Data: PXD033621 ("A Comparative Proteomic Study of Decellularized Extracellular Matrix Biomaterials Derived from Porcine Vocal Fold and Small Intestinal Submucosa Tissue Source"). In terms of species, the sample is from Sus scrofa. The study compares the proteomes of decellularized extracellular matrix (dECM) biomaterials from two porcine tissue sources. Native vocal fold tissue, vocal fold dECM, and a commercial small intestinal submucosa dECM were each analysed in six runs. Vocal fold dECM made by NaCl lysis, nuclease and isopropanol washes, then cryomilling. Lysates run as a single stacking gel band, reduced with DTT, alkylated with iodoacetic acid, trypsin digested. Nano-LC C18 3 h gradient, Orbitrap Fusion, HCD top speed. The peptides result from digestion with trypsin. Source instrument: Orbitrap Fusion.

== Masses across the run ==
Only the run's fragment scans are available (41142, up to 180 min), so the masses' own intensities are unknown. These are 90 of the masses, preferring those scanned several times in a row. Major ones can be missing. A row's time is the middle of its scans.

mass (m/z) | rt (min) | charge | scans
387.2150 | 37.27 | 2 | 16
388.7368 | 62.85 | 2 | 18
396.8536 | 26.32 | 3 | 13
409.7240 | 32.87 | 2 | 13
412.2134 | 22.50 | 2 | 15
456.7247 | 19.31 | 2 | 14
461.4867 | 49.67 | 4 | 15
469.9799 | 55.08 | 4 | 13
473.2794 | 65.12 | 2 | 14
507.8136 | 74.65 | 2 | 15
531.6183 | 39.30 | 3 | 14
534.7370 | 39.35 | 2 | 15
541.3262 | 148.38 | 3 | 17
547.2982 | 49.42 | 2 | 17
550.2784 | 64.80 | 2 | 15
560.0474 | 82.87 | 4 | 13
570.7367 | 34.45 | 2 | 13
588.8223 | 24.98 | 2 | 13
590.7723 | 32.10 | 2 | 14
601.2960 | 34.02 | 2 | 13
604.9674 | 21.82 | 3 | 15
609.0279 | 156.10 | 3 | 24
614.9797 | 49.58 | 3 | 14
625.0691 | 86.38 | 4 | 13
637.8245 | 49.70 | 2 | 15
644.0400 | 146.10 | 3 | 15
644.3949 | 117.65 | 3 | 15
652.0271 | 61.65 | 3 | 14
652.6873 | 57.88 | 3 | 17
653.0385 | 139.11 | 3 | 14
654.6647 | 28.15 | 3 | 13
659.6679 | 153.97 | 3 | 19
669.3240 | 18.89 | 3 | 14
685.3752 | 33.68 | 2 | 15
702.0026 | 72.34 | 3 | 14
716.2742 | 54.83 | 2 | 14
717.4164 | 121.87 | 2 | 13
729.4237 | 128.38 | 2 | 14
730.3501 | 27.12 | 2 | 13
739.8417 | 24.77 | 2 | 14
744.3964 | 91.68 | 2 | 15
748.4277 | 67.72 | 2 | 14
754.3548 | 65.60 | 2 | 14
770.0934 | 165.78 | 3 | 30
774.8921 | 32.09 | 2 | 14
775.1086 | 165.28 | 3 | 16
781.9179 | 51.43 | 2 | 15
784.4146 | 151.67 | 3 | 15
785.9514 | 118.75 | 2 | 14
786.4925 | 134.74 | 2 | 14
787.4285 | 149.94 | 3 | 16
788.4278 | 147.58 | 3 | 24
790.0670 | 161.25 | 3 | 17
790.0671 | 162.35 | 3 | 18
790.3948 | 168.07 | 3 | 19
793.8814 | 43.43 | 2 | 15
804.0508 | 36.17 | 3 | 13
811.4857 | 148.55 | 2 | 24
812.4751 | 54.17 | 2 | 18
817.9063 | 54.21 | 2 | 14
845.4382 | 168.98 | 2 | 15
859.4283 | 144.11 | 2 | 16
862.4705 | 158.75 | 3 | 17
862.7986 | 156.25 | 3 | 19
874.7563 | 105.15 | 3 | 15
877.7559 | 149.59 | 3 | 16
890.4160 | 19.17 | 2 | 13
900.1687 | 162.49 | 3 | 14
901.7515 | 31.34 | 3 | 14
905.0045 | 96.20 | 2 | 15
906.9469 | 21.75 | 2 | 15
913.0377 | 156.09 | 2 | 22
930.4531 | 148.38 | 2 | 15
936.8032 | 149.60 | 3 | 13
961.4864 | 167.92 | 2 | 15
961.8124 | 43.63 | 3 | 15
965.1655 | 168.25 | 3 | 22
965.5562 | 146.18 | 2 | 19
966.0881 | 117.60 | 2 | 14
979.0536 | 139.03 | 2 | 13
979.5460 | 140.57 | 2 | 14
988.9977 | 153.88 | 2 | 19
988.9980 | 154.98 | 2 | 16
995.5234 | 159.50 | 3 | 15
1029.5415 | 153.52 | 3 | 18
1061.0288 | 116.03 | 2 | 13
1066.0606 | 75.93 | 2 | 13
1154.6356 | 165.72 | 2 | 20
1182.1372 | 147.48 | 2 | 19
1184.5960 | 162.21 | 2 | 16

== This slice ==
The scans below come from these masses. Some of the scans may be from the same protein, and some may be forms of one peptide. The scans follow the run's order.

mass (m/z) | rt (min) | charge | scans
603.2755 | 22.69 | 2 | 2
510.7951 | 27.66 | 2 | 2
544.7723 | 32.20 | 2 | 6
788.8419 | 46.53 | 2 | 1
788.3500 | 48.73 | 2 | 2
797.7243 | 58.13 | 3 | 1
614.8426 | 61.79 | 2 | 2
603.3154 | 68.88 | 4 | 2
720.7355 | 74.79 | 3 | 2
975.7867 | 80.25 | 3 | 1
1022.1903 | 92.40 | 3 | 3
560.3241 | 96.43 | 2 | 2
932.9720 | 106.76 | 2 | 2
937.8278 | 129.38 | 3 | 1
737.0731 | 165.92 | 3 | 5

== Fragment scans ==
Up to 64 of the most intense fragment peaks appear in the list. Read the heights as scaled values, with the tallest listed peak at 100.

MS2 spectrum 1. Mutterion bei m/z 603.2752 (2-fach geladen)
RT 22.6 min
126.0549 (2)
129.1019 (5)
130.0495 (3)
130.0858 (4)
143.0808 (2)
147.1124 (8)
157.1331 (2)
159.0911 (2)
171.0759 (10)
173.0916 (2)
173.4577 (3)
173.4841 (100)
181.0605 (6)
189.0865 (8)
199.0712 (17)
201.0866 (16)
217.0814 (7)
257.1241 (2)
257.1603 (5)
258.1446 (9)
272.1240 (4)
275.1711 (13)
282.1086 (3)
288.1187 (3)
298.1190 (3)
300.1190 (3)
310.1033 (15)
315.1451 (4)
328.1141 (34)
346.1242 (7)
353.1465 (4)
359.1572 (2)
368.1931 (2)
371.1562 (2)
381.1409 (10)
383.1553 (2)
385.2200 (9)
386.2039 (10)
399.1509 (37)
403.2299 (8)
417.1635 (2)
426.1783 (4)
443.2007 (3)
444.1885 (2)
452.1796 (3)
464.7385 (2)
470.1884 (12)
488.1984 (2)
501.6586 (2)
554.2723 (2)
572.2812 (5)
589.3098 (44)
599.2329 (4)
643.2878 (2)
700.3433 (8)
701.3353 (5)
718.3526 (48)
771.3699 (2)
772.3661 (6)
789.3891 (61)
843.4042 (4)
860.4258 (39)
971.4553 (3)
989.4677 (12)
Top hit: ESEAAEWQQK [firm, 99%]
Marked peaks:
* 129.10 = y1-H2O
* 130.09 = y1-NH3
* 143.08 = internal-AA
* 147.11 = y1
* 159.09 = W immonium
* 173.09 = internal-EA-CO
* 189.09 = a2
* 199.07 = b2-H2O
* 201.09 = internal-EA
* 217.08 = b2
* 257.12 = internal-QQ
* 257.16 = y2-H2O
* 258.14 = y2-NH3
* 272.12 = internal-EAA
* 275.17 = y2
* 288.12 = internal-SEA
* 315.15 = internal-WQ
* 328.11 = b3-H2O
* 346.12 = b3
* 359.16 = internal-SEAA
* 385.22 = y3-H2O
* 386.20 = y3-NH3
* 399.15 = b4-H2O
* 403.23 = y3
* 417.16 = b4
* 426.18 = internal-EWQ-H2O
* 443.20 = internal-WQQ
* 444.19 = internal-EWQ
* 470.19 = b5-H2O
* 488.20 = b5
* 572.28 = y4-NH3
* 589.31 = y4
* 599.23 = b6-H2O
* 700.34 = y5-H2O
* 718.35 = y5
* 772.37 = y6-NH3
* 789.39 = y6
* 843.40 = y7-NH3
* 860.43 = y7
* 971.46 = y8-H2O
* 989.47 = y8

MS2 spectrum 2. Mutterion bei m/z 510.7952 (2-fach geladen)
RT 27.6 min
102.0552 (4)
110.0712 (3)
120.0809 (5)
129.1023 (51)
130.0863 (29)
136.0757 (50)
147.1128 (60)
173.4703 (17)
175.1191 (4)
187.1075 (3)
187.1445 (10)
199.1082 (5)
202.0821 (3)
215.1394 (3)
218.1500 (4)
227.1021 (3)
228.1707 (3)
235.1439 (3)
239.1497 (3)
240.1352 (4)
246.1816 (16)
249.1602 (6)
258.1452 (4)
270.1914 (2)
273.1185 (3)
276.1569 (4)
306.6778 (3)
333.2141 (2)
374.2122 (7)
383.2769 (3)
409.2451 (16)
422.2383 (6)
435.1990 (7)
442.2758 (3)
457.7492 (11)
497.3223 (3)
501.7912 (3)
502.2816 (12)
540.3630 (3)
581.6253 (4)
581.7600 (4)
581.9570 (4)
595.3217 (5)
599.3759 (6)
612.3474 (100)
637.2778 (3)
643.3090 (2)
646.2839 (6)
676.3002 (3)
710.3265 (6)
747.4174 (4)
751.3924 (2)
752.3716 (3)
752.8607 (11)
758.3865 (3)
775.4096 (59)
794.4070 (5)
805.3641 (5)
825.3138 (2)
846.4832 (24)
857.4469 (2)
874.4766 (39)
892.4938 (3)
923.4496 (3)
Top hit: RLINDYVK [firm, 99%]
Marked peaks:
* 129.10 = y1-H2O
* 130.09 = y1-NH3
* 136.08 = Y immonium
* 147.11 = y1
* 228.17 = y2-H2O
* 246.18 = y2
* 249.16 = b4^2+
* 270.19 = b2
* 306.68 = b5^2+
* 383.28 = b3
* 409.25 = y3
* 497.32 = b4
* 501.79 = precursor-H2O^2+
* 502.28 = precursor-NH3^2+
* 595.32 = b5-NH3
* 612.35 = b5
* 747.42 = a6
* 751.39 = y6
* 758.39 = b6-NH3
* 775.41 = b6
* 846.48 = a7
* 857.45 = b7-NH3
* 874.48 = b7

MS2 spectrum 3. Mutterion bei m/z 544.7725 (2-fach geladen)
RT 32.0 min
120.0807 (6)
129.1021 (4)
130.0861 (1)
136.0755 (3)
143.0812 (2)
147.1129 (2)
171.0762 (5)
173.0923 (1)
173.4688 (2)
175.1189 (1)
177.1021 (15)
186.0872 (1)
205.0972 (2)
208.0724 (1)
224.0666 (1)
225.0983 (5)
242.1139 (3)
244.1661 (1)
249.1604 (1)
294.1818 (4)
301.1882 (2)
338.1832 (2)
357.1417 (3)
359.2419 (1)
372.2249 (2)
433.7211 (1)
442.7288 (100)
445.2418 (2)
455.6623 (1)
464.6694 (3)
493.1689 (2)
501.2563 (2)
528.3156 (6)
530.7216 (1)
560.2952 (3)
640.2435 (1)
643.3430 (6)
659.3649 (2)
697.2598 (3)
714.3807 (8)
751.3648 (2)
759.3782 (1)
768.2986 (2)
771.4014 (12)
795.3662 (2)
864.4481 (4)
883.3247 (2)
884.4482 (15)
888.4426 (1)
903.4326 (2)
Top hit: SHLDNIDFK [good, 90%]
Marked peaks:
* 120.08 = F immonium
* 129.10 = y1-H2O
* 130.09 = y1-NH3
* 147.11 = y1
* 225.10 = b2
* 294.18 = y2
* 338.18 = b3
* 501.26 = y8^2+
* 751.36 = y6
* 795.37 = b7
* 864.45 = y7

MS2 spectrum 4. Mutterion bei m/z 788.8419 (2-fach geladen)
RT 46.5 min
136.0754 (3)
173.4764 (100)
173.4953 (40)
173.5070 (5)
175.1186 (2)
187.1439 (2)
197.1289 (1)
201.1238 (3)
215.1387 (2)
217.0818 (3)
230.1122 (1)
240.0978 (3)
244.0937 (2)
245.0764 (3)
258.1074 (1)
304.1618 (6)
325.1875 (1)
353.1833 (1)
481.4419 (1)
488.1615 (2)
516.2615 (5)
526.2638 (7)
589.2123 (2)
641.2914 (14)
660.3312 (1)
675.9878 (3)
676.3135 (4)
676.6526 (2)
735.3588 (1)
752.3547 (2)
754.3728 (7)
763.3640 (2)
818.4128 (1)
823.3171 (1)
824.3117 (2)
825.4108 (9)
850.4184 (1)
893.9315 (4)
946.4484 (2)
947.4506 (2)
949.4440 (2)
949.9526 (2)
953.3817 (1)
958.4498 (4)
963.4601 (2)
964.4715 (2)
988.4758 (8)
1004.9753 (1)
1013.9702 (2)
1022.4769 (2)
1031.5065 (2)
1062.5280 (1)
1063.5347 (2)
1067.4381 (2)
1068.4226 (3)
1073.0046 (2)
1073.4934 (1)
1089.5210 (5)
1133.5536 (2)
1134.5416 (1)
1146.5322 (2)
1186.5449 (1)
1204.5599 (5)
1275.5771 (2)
Top hit: DEQDTYAIN[Deamidated]SYTR [firm, 99%]
Marked peaks:
* 136.08 = Y immonium
* 175.12 = y1
* 217.08 = a2
* 245.08 = b2
* 488.16 = b4
* 526.26 = y4
* 589.21 = b5
* 641.29 = y5
* 754.37 = y6
* 823.32 = b7
* 825.41 = y7
* 988.48 = y8
* 1089.52 = y9
* 1186.54 = y10-H2O
* 1204.56 = y10

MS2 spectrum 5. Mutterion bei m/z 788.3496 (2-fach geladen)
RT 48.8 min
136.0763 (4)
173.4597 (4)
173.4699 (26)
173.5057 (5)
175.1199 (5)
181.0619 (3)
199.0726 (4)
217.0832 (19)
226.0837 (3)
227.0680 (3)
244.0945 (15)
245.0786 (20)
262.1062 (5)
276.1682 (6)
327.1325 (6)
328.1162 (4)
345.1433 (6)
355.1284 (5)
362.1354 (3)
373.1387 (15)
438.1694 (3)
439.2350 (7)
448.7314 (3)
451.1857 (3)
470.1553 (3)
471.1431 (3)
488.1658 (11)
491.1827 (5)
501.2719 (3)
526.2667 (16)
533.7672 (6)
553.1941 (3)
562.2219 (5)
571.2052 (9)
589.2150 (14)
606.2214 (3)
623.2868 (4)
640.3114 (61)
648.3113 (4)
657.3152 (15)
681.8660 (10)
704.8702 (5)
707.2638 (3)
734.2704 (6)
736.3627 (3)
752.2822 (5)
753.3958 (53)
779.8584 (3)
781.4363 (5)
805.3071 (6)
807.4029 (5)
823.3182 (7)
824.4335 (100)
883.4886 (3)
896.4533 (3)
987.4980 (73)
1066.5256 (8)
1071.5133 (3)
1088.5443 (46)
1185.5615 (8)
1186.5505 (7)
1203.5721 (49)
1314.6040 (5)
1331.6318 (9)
Relative to scan 4, the neutral mass is about 0.98 Da lighter. Shared peaks include scan 4's b2, b4, b5, b7, y1 and y4. Shifted by that mass: that scan's y5 to 640.31, y6 to 753.40, y7 to 824.43, y8 to 987.50, y9 to 1088.54.
Top hit: DEQDTYAINSYTR [firm, 99%]
Marked peaks:
* 136.08 = Y immonium
* 175.12 = y1
* 217.08 = a2
* 227.07 = b2-H2O
* 244.09 = internal-QD
* 245.08 = b2
* 276.17 = y2
* 345.14 = a3
* 355.13 = b3-H2O
* 373.14 = b3
* 439.24 = y3
* 451.19 = internal-DTYA
* 470.16 = b4-H2O
* 471.14 = b4-NH3
* 488.17 = b4
* 526.27 = y4
* 571.21 = b5-H2O
* 589.22 = b5
* 623.29 = y5-NH3
* 640.31 = y5
* 657.32 = y11-H2O^2+
* 734.27 = b6-H2O
* 736.36 = y6-NH3
* 752.28 = b6
* 753.40 = y6
* 805.31 = b7-H2O
* 807.40 = y7-NH3
* 823.32 = b7
* 824.43 = y7
* 987.50 = y8
* 1071.51 = y9-NH3
* 1088.54 = y9
* 1185.56 = y10-H2O
* 1186.55 = y10-NH3
* 1203.57 = y10
* 1314.60 = y11-NH3
* 1331.63 = y11

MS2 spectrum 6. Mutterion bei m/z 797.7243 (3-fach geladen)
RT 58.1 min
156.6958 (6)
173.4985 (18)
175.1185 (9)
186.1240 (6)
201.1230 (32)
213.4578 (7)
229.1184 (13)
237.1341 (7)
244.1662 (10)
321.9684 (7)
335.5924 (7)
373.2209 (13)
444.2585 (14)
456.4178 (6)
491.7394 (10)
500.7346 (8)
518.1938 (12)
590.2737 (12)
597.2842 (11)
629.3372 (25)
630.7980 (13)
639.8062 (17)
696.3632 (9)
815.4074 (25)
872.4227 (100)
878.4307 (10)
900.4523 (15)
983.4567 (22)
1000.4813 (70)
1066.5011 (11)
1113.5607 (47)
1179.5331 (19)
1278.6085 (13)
Top hit: EEVKEVYMGNVLQGGEGQAPTR [good, 90%]
Marked peaks:
* 175.12 = y1
* 201.12 = internal-EV-CO
* 229.12 = internal-EV
* 373.22 = y3
* 444.26 = y4
* 491.74 = y10-H2O^2+
* 500.73 = y10^2+
* 590.27 = b10^2+
* 597.28 = b5-H2O
* 629.34 = y6
* 630.80 = b11-H2O^2+
* 639.81 = b11^2+
* 696.36 = b6-H2O
* 815.41 = y8
* 872.42 = y9
* 983.46 = y10-NH3
* 1000.48 = y10
* 1113.56 = y11
* 1179.53 = b10
* 1278.61 = b11

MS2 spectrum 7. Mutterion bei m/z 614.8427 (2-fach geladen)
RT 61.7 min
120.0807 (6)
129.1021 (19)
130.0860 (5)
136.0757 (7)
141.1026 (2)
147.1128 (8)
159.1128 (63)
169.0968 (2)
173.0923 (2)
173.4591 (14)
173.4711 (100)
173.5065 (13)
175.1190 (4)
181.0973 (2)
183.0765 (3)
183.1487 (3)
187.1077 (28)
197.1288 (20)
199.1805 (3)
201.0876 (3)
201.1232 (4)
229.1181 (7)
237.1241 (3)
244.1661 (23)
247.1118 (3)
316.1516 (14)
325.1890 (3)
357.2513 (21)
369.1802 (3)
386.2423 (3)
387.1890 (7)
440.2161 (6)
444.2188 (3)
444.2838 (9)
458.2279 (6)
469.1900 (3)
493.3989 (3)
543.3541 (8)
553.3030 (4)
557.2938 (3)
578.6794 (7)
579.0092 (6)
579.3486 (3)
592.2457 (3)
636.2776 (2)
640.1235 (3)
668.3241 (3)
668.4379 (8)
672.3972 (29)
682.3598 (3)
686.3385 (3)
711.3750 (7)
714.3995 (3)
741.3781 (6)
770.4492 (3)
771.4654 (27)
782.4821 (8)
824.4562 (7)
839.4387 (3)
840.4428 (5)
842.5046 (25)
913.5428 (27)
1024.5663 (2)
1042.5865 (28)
Top hit: SVEAAVEVSLPK [firm, 99%]
Marked peaks:
* 129.10 = y1-H2O
* 130.09 = y1-NH3
* 147.11 = y1
* 159.11 = a2
* 169.10 = b2-H2O
* 173.09 = internal-EA-CO
* 183.08 = internal-EA-H2O
* 187.11 = b2
* 201.09 = internal-EA
* 201.12 = internal-SL
* 229.12 = internal-VE
* 244.17 = y2
* 316.15 = b3
* 357.25 = y3
* 369.18 = b4-H2O
* 387.19 = b4
* 440.22 = b5-H2O
* 444.28 = y4
* 458.23 = b5
* 543.35 = y5
* 557.29 = b6
* 668.32 = b7-H2O
* 672.40 = y6
* 686.34 = b7
* 771.47 = y7
* 842.50 = y8
* 913.54 = y9
* 1024.57 = y10-H2O
* 1042.59 = y10

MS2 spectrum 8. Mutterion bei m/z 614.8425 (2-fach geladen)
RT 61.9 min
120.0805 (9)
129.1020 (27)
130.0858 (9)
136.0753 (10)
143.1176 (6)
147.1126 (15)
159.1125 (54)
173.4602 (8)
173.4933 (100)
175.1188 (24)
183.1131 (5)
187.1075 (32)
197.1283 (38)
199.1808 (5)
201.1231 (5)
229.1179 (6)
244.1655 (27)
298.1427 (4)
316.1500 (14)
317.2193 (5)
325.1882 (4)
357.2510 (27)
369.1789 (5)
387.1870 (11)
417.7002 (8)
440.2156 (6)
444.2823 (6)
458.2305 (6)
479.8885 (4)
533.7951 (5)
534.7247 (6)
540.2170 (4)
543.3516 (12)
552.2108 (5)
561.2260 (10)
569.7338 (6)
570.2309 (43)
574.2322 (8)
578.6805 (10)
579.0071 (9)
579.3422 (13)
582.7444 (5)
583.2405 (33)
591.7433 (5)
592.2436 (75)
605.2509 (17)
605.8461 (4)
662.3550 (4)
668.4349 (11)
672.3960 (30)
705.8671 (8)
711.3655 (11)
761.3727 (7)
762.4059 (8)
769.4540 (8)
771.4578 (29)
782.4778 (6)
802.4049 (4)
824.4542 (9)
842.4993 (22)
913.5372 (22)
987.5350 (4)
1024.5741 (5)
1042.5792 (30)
Same precursor as scan 7 and at about the same time. The peaks in common include scan 7's y3, y4, y5, y6, y7, y8, y9 and y10.
Top hit: SVEAAVEVSLPK [firm, 99%]
Marked peaks:
* 129.10 = y1-H2O
* 130.09 = y1-NH3
* 147.11 = y1
* 159.11 = a2
* 187.11 = b2
* 244.17 = y2
* 298.14 = b3-H2O
* 316.15 = b3
* 357.25 = y3
* 369.18 = b4-H2O
* 387.19 = b4
* 440.22 = b5-H2O
* 444.28 = y4
* 458.23 = b5
* 543.35 = y5
* 605.85 = precursor-H2O^2+
* 672.40 = y6
* 771.46 = y7
* 842.50 = y8
* 913.54 = y9
* 1024.57 = y10-H2O
* 1042.58 = y10

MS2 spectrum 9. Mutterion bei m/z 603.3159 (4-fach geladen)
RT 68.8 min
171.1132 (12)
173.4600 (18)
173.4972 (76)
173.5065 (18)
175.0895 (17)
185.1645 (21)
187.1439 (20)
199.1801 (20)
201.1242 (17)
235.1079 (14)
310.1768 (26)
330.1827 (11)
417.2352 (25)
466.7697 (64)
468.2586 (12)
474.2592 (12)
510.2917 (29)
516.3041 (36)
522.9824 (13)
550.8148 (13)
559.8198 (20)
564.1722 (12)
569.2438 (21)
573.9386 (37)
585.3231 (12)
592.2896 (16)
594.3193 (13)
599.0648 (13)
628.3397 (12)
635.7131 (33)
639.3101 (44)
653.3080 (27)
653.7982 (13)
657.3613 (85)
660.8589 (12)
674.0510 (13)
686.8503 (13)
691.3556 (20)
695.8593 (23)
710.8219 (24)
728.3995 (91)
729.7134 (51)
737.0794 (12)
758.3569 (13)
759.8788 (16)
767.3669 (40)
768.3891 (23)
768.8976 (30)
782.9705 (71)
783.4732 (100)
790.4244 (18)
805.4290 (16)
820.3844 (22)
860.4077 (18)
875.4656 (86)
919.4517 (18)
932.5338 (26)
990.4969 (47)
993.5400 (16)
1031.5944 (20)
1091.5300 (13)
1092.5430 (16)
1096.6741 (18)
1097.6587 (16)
Top hit: KLPAHNTAVVSSNTDFAFSLYK [firm, 99%]
Marked peaks:
* 310.18 = y2
* 417.24 = b8^2+
* 466.77 = b9^2+
* 474.26 = b14^3+
* 510.29 = y4
* 516.30 = b10^2+
* 550.81 = b11-H2O^2+
* 559.82 = b11^2+
* 599.06 = precursor-NH3^4+
* 657.36 = y5
* 728.40 = y6
* 759.88 = b15-NH3^2+
* 768.39 = b15^2+
* 768.90 = b15^2+ 13C
* 875.47 = y7
* 932.53 = b9
* 990.50 = y8
* 1031.59 = b10
* 1091.53 = y9
* 1092.54 = y9 13C

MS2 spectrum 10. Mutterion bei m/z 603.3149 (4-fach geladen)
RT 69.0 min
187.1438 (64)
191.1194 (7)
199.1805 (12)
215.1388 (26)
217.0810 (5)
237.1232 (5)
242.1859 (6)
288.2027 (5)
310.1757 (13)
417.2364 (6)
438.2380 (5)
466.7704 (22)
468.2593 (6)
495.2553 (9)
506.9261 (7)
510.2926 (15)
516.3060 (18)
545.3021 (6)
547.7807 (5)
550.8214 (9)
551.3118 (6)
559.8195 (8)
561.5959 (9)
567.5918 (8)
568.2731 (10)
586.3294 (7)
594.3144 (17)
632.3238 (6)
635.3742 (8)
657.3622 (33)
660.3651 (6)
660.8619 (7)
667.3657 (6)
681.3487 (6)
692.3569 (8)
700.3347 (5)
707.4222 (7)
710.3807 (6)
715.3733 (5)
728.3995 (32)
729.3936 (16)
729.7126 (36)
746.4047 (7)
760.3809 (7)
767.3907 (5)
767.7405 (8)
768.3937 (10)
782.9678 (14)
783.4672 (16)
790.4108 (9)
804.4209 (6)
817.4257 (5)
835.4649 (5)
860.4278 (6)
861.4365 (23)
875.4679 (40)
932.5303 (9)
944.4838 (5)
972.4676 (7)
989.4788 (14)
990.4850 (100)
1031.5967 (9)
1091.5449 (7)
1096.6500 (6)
The same precursor as scan 9 and at about the same time. Shared peaks include that scan's b15^2+, y2, y4, y5, y6, y7, y8 and y9.
Top hit: KLPAHNTAVVSSNTDFAFSLYK [firm, 99%]
Marked peaks:
* 217.08 = internal-TD
* 242.19 = b2
* 310.18 = y2
* 417.24 = b8^2+
* 438.24 = y7^2+
* 466.77 = b9^2+
* 510.29 = y4
* 516.31 = b10^2+
* 550.82 = b11-H2O^2+
* 551.31 = b11-NH3^2+
* 559.82 = b11^2+
* 657.36 = y5
* 660.37 = b13^2+
* 660.86 = b13^2+ 13C
* 710.38 = y6-H2O
* 728.40 = y6
* 768.39 = b15^2+
* 875.47 = y7
* 932.53 = b9
* 990.49 = y8
* 1031.60 = b10
* 1091.54 = y9

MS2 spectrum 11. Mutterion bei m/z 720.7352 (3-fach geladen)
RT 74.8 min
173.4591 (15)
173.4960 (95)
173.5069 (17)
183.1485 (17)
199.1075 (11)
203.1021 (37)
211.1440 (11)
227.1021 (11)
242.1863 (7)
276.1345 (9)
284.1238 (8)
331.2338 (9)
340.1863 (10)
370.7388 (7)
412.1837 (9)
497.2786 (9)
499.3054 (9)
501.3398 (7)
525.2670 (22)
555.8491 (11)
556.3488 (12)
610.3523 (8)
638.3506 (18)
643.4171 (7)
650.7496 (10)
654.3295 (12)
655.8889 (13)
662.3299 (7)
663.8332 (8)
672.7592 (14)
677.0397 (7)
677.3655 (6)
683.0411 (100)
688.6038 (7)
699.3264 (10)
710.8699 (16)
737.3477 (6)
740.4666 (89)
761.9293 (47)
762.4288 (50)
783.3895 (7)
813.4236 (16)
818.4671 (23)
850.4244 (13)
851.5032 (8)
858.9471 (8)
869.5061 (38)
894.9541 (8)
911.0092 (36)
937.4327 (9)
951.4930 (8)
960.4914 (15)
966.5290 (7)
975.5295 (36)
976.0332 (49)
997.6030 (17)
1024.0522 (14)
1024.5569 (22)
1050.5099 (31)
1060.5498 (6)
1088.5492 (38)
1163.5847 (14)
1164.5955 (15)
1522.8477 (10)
Top hit: LPEGQLPDAELKEPAAGIALK [firm, 99%]
Marked peaks:
* 183.15 = a2
* 199.11 = internal-PE-CO
* 211.14 = b2
* 227.10 = internal-PE
* 242.19 = y2-H2O
* 284.12 = internal-PEG
* 331.23 = y3
* 340.19 = b3
* 370.74 = y8^2+
* 412.18 = internal-PEGQ
* 499.31 = y10^2+
* 501.34 = y5
* 525.27 = b5
* 555.85 = y11^2+
* 556.35 = y11^2+ 13C
* 610.35 = a6
* 638.35 = b6
* 643.42 = y7
* 655.89 = y13^2+
* 683.04 = y20^3+
* 710.87 = b13^2+
* 740.47 = y8
* 761.93 = y15^2+
* 762.43 = y15^2+ 13C
* 818.47 = y16^2+
* 850.42 = b8
* 851.50 = y9-H2O
* 858.95 = b17^2+
* 869.51 = y9
* 911.01 = y18^2+
* 966.53 = y19-H2O^2+
* 975.53 = y19^2+
* 976.03 = y19^2+ 13C
* 997.60 = y10
* 1024.05 = y20^2+
* 1024.56 = y20^2+ 13C
* 1050.51 = b10
* 1163.58 = b11
* 1164.60 = b11 13C
* 1522.85 = y15

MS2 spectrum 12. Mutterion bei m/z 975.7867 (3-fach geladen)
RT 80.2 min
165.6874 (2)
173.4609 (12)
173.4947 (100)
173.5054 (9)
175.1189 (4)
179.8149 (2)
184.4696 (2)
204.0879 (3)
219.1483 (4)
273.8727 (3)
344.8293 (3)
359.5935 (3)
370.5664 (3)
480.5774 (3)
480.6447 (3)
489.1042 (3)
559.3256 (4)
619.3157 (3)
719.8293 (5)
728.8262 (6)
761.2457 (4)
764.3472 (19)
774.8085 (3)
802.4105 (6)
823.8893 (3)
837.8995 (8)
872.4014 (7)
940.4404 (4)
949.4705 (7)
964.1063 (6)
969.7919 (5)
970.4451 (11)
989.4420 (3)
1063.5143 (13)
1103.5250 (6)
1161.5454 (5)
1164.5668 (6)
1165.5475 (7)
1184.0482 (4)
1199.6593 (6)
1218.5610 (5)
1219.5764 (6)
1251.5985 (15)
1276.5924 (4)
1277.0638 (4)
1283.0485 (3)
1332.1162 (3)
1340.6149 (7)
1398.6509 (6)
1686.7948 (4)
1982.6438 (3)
Top hit: FVQDAHELYHSEAFSTNFQDLEAAR [firm, 99%]
Marked peaks:
* 175.12 = y1
* 219.15 = a2
* 559.33 = y5
* 719.83 = b12-H2O^2+
* 728.83 = b12^2+
* 764.35 = b13^2+
* 802.41 = y7
* 872.40 = b15-H2O^2+
* 940.44 = b8
* 949.47 = y8
* 969.79 = precursor-H2O^3+
* 1063.51 = y9
* 1103.53 = b9
* 1164.57 = y10
* 1218.56 = y21^2+
* 1251.60 = y11
* 1340.61 = b23^2+
* 1398.65 = y12

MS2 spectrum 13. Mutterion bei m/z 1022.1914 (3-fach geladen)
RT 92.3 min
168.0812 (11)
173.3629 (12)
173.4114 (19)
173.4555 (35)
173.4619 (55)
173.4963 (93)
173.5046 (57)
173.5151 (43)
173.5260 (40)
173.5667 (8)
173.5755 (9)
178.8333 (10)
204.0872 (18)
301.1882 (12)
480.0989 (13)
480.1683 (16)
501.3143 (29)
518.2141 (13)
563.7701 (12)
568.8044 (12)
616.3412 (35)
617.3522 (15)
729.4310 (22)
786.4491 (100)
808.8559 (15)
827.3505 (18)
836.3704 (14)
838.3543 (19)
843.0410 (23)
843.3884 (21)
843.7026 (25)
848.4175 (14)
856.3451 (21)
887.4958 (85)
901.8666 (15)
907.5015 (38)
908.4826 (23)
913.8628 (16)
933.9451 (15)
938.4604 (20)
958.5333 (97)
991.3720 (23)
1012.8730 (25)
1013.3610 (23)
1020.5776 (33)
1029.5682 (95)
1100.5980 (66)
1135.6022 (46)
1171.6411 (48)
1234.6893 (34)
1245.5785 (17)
Top hit: VSQVVHSAVLDVNEEGTEAAAATGIDINVR [good, 90%]
Marked peaks:
* 501.31 = y4
* 616.34 = y5
* 729.43 = y6
* 786.45 = y7
* 887.50 = y8
* 907.50 = b9
* 938.46 = b18-H2O^2+
* 958.53 = y9
* 1020.58 = b10
* 1029.57 = y10
* 1100.60 = y11
* 1135.60 = b11
* 1171.64 = y12
* 1234.69 = b12

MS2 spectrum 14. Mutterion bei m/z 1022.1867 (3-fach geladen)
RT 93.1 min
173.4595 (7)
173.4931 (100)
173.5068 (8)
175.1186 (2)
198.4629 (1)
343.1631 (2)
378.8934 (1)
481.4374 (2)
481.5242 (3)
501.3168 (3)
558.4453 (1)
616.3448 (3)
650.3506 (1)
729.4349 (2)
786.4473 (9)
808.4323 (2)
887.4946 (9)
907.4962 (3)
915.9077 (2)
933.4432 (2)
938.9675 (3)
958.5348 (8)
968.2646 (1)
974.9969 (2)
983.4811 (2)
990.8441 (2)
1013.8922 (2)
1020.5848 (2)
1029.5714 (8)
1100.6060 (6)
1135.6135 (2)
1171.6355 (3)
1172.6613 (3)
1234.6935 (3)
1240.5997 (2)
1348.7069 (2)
The same precursor as scan 13. Recurring here: scan 13's y5, y6, y7, y8, y9, y10, y11 and y12.
Top hit: VSQVVHSAVLDVNEEGTEAAAATGIDINVR [firm, 99%]
Marked peaks:
* 175.12 = y1
* 343.16 = internal-VNE
* 501.32 = y4
* 616.34 = y5
* 650.35 = b6
* 729.43 = y6
* 786.45 = y7
* 808.43 = b8
* 887.49 = y8
* 907.50 = b9
* 938.97 = b18-NH3^2+
* 958.53 = y9
* 1020.58 = b10
* 1029.57 = y10
* 1100.61 = y11
* 1135.61 = b11
* 1171.64 = y12
* 1234.69 = b12
* 1348.71 = b13

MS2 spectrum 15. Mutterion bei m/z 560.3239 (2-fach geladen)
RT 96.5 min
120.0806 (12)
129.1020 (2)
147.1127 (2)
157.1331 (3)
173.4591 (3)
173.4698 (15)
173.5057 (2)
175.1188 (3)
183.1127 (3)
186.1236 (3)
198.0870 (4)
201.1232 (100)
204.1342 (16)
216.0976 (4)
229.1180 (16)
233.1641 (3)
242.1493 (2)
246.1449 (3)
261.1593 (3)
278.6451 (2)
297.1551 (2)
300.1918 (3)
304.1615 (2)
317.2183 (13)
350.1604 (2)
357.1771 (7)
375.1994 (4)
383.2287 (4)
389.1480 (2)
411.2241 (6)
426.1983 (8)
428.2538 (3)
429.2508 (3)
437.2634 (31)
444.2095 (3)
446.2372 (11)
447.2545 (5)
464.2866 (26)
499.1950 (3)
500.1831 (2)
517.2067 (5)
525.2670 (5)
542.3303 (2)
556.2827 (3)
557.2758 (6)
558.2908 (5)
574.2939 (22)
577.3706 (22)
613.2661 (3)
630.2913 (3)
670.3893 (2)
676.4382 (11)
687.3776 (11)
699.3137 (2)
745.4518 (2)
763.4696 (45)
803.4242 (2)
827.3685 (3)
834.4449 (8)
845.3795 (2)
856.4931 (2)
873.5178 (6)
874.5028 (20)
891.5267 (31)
Top hit: DIQSVIFLGK [firm, 99%]
Marked peaks:
* 120.08 = F immonium
* 129.10 = y1-H2O
* 147.11 = y1
* 186.12 = y2-H2O
* 198.09 = internal-QS-H2O
* 201.12 = a2
* 204.13 = y2
* 216.10 = internal-QS
* 229.12 = b2
* 233.16 = internal-IF-CO
* 242.15 = internal-IQ
* 261.16 = internal-IF
* 300.19 = y3-NH3
* 317.22 = y3
* 357.18 = b3
* 426.20 = b4-H2O
* 437.26 = y8-H2O^2+
* 444.21 = b4
* 464.29 = y4
* 525.27 = b5-H2O
* 577.37 = y5
* 676.44 = y6
* 763.47 = y7
* 803.42 = b7
* 873.52 = y8-H2O
* 874.50 = y8-NH3
* 891.53 = y8

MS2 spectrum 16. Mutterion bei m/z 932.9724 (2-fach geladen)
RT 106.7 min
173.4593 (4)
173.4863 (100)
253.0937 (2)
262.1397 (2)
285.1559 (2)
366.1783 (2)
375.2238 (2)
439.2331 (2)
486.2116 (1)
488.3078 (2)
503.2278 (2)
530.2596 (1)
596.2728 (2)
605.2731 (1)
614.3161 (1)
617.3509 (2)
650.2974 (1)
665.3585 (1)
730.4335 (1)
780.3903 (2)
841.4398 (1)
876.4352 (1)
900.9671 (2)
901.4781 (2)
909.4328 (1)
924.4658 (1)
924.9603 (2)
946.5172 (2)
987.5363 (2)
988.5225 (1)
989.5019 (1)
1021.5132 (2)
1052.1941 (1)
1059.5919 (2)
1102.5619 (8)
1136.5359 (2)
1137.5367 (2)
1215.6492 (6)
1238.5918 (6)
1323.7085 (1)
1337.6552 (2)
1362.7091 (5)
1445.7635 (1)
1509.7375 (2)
Top hit: LGNAM[Oxidation]FIDEQLELLDK [firm, 99%]
Marked peaks:
* 262.14 = y2
* 285.16 = b3
* 375.22 = y3
* 439.23 = b5-CH4SO
* 488.31 = y4
* 503.23 = b5
* 617.35 = y5
* 650.30 = b6
* 730.43 = y6
* 876.44 = y15^2+
* 900.97 = precursor-CH4SO^2+
* 924.47 = precursor-NH3^2+
* 924.96 = precursor-NH3^2+ 13C
* 987.54 = y8
* 1102.56 = y9
* 1215.65 = y10
* 1362.71 = y11
* 1509.74 = y12

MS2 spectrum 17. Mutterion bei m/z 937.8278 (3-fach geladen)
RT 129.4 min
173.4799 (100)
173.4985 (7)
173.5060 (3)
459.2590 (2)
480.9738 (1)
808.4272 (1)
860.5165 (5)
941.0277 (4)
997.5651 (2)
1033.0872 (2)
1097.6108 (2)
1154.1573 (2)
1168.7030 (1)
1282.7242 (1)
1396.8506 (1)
Top hit: MSASQLEALC[Carboxymethyl]PQVINAALALAAKPQSK [good, 90%]
Marked peaks:
* 459.26 = y4
* 860.52 = y17^2+
* 941.03 = y18^2+
* 997.57 = y19^2+
* 1033.09 = y20^2+
* 1097.61 = y21^2+
* 1154.16 = y22^2+
* 1168.70 = y12

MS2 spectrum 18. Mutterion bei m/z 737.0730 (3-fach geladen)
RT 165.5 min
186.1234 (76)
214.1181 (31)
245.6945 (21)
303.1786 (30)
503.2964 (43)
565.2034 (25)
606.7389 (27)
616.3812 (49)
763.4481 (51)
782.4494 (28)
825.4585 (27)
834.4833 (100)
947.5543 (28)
Top hit: NVIFSPLSVSM[Oxidation]ALAFLSLGAR [good, 90%]
Marked peaks:
* 186.12 = a2
* 214.12 = b2
* 303.18 = y3
* 503.30 = y5
* 616.38 = y6
* 763.45 = y7
* 834.48 = y8
* 947.55 = y9

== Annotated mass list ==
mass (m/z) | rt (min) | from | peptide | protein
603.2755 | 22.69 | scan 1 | ESEAAEWQQK | MSN
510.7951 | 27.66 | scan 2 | RLINDYVK | Serpin domain-containing protein (A0A8D1KS61)
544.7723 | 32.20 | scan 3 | SHLDNIDFK | Adenylosuccinate lyase (A0A8D1VTJ1)
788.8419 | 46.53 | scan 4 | DEQDTYAIN[Deamidated]SYTR | ACAT1
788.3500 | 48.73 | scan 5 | DEQDTYAINSYTR | ACAT1
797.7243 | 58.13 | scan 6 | EEVKEVYMGNVLQGGEGQAPTR | ACAT1
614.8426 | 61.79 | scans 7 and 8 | SVEAAVEVSLPK | PDZ domain-containing protein (A0A8D0N783)
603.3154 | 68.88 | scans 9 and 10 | KLPAHNTAVVSSNTDFAFSLYK | Serpin domain-containing protein (A0A8D1KS61)
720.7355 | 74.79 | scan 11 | LPEGQLPDAELKEPAAGIALK | PDZ domain-containing protein (A0A8D0N783)
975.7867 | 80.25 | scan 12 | FVQDAHELYHSEAFSTNFQDLEAAR | Serpin domain-containing protein (A0A8D1KS61)
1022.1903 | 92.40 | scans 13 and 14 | VSQVVHSAVLDVNEEGTEAAAATGIDINVR | Serpin domain-containing protein (A0A8D1KS61)
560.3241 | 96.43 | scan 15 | DIQSVIFLGK | Serpin domain-containing protein (A0A8D1KS61)
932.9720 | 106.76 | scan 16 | LGNAM[Oxidation]FIDEQLELLDK | Serpin domain-containing protein (A0A8D1KS61)
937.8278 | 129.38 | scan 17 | MSASQLEALC[Carboxymethyl]PQVINAALALAAKPQSK | CTNNA1
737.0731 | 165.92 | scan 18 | NVIFSPLSVSM[Oxidation]ALAFLSLGAR | Serpin domain-containing protein (A0A8D1KS61)

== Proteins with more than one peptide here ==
- Scans 2, 9, 10, 12, 13, 14, 15, 16 and 18: 7 peptides of Serpin domain-containing protein (A0A8D1KS61). These scans cover residues 39-60, 70-90, 135-183, 352-381 and 402-411 of its 415 residues.
- Scans 4, 5 and 6: 2 peptides of Acetyl-CoA acetyltransferase, mitochondrial (ACAT1, A0A4X1UUQ1). These scans cover residues 83-104 and 208-220 of its 426 residues.
- Scans 7, 8 and 11: 2 peptides of PDZ domain-containing protein (A0A8D0N783). These scans cover residues 548-559 and 598-618 of its 4233 residues.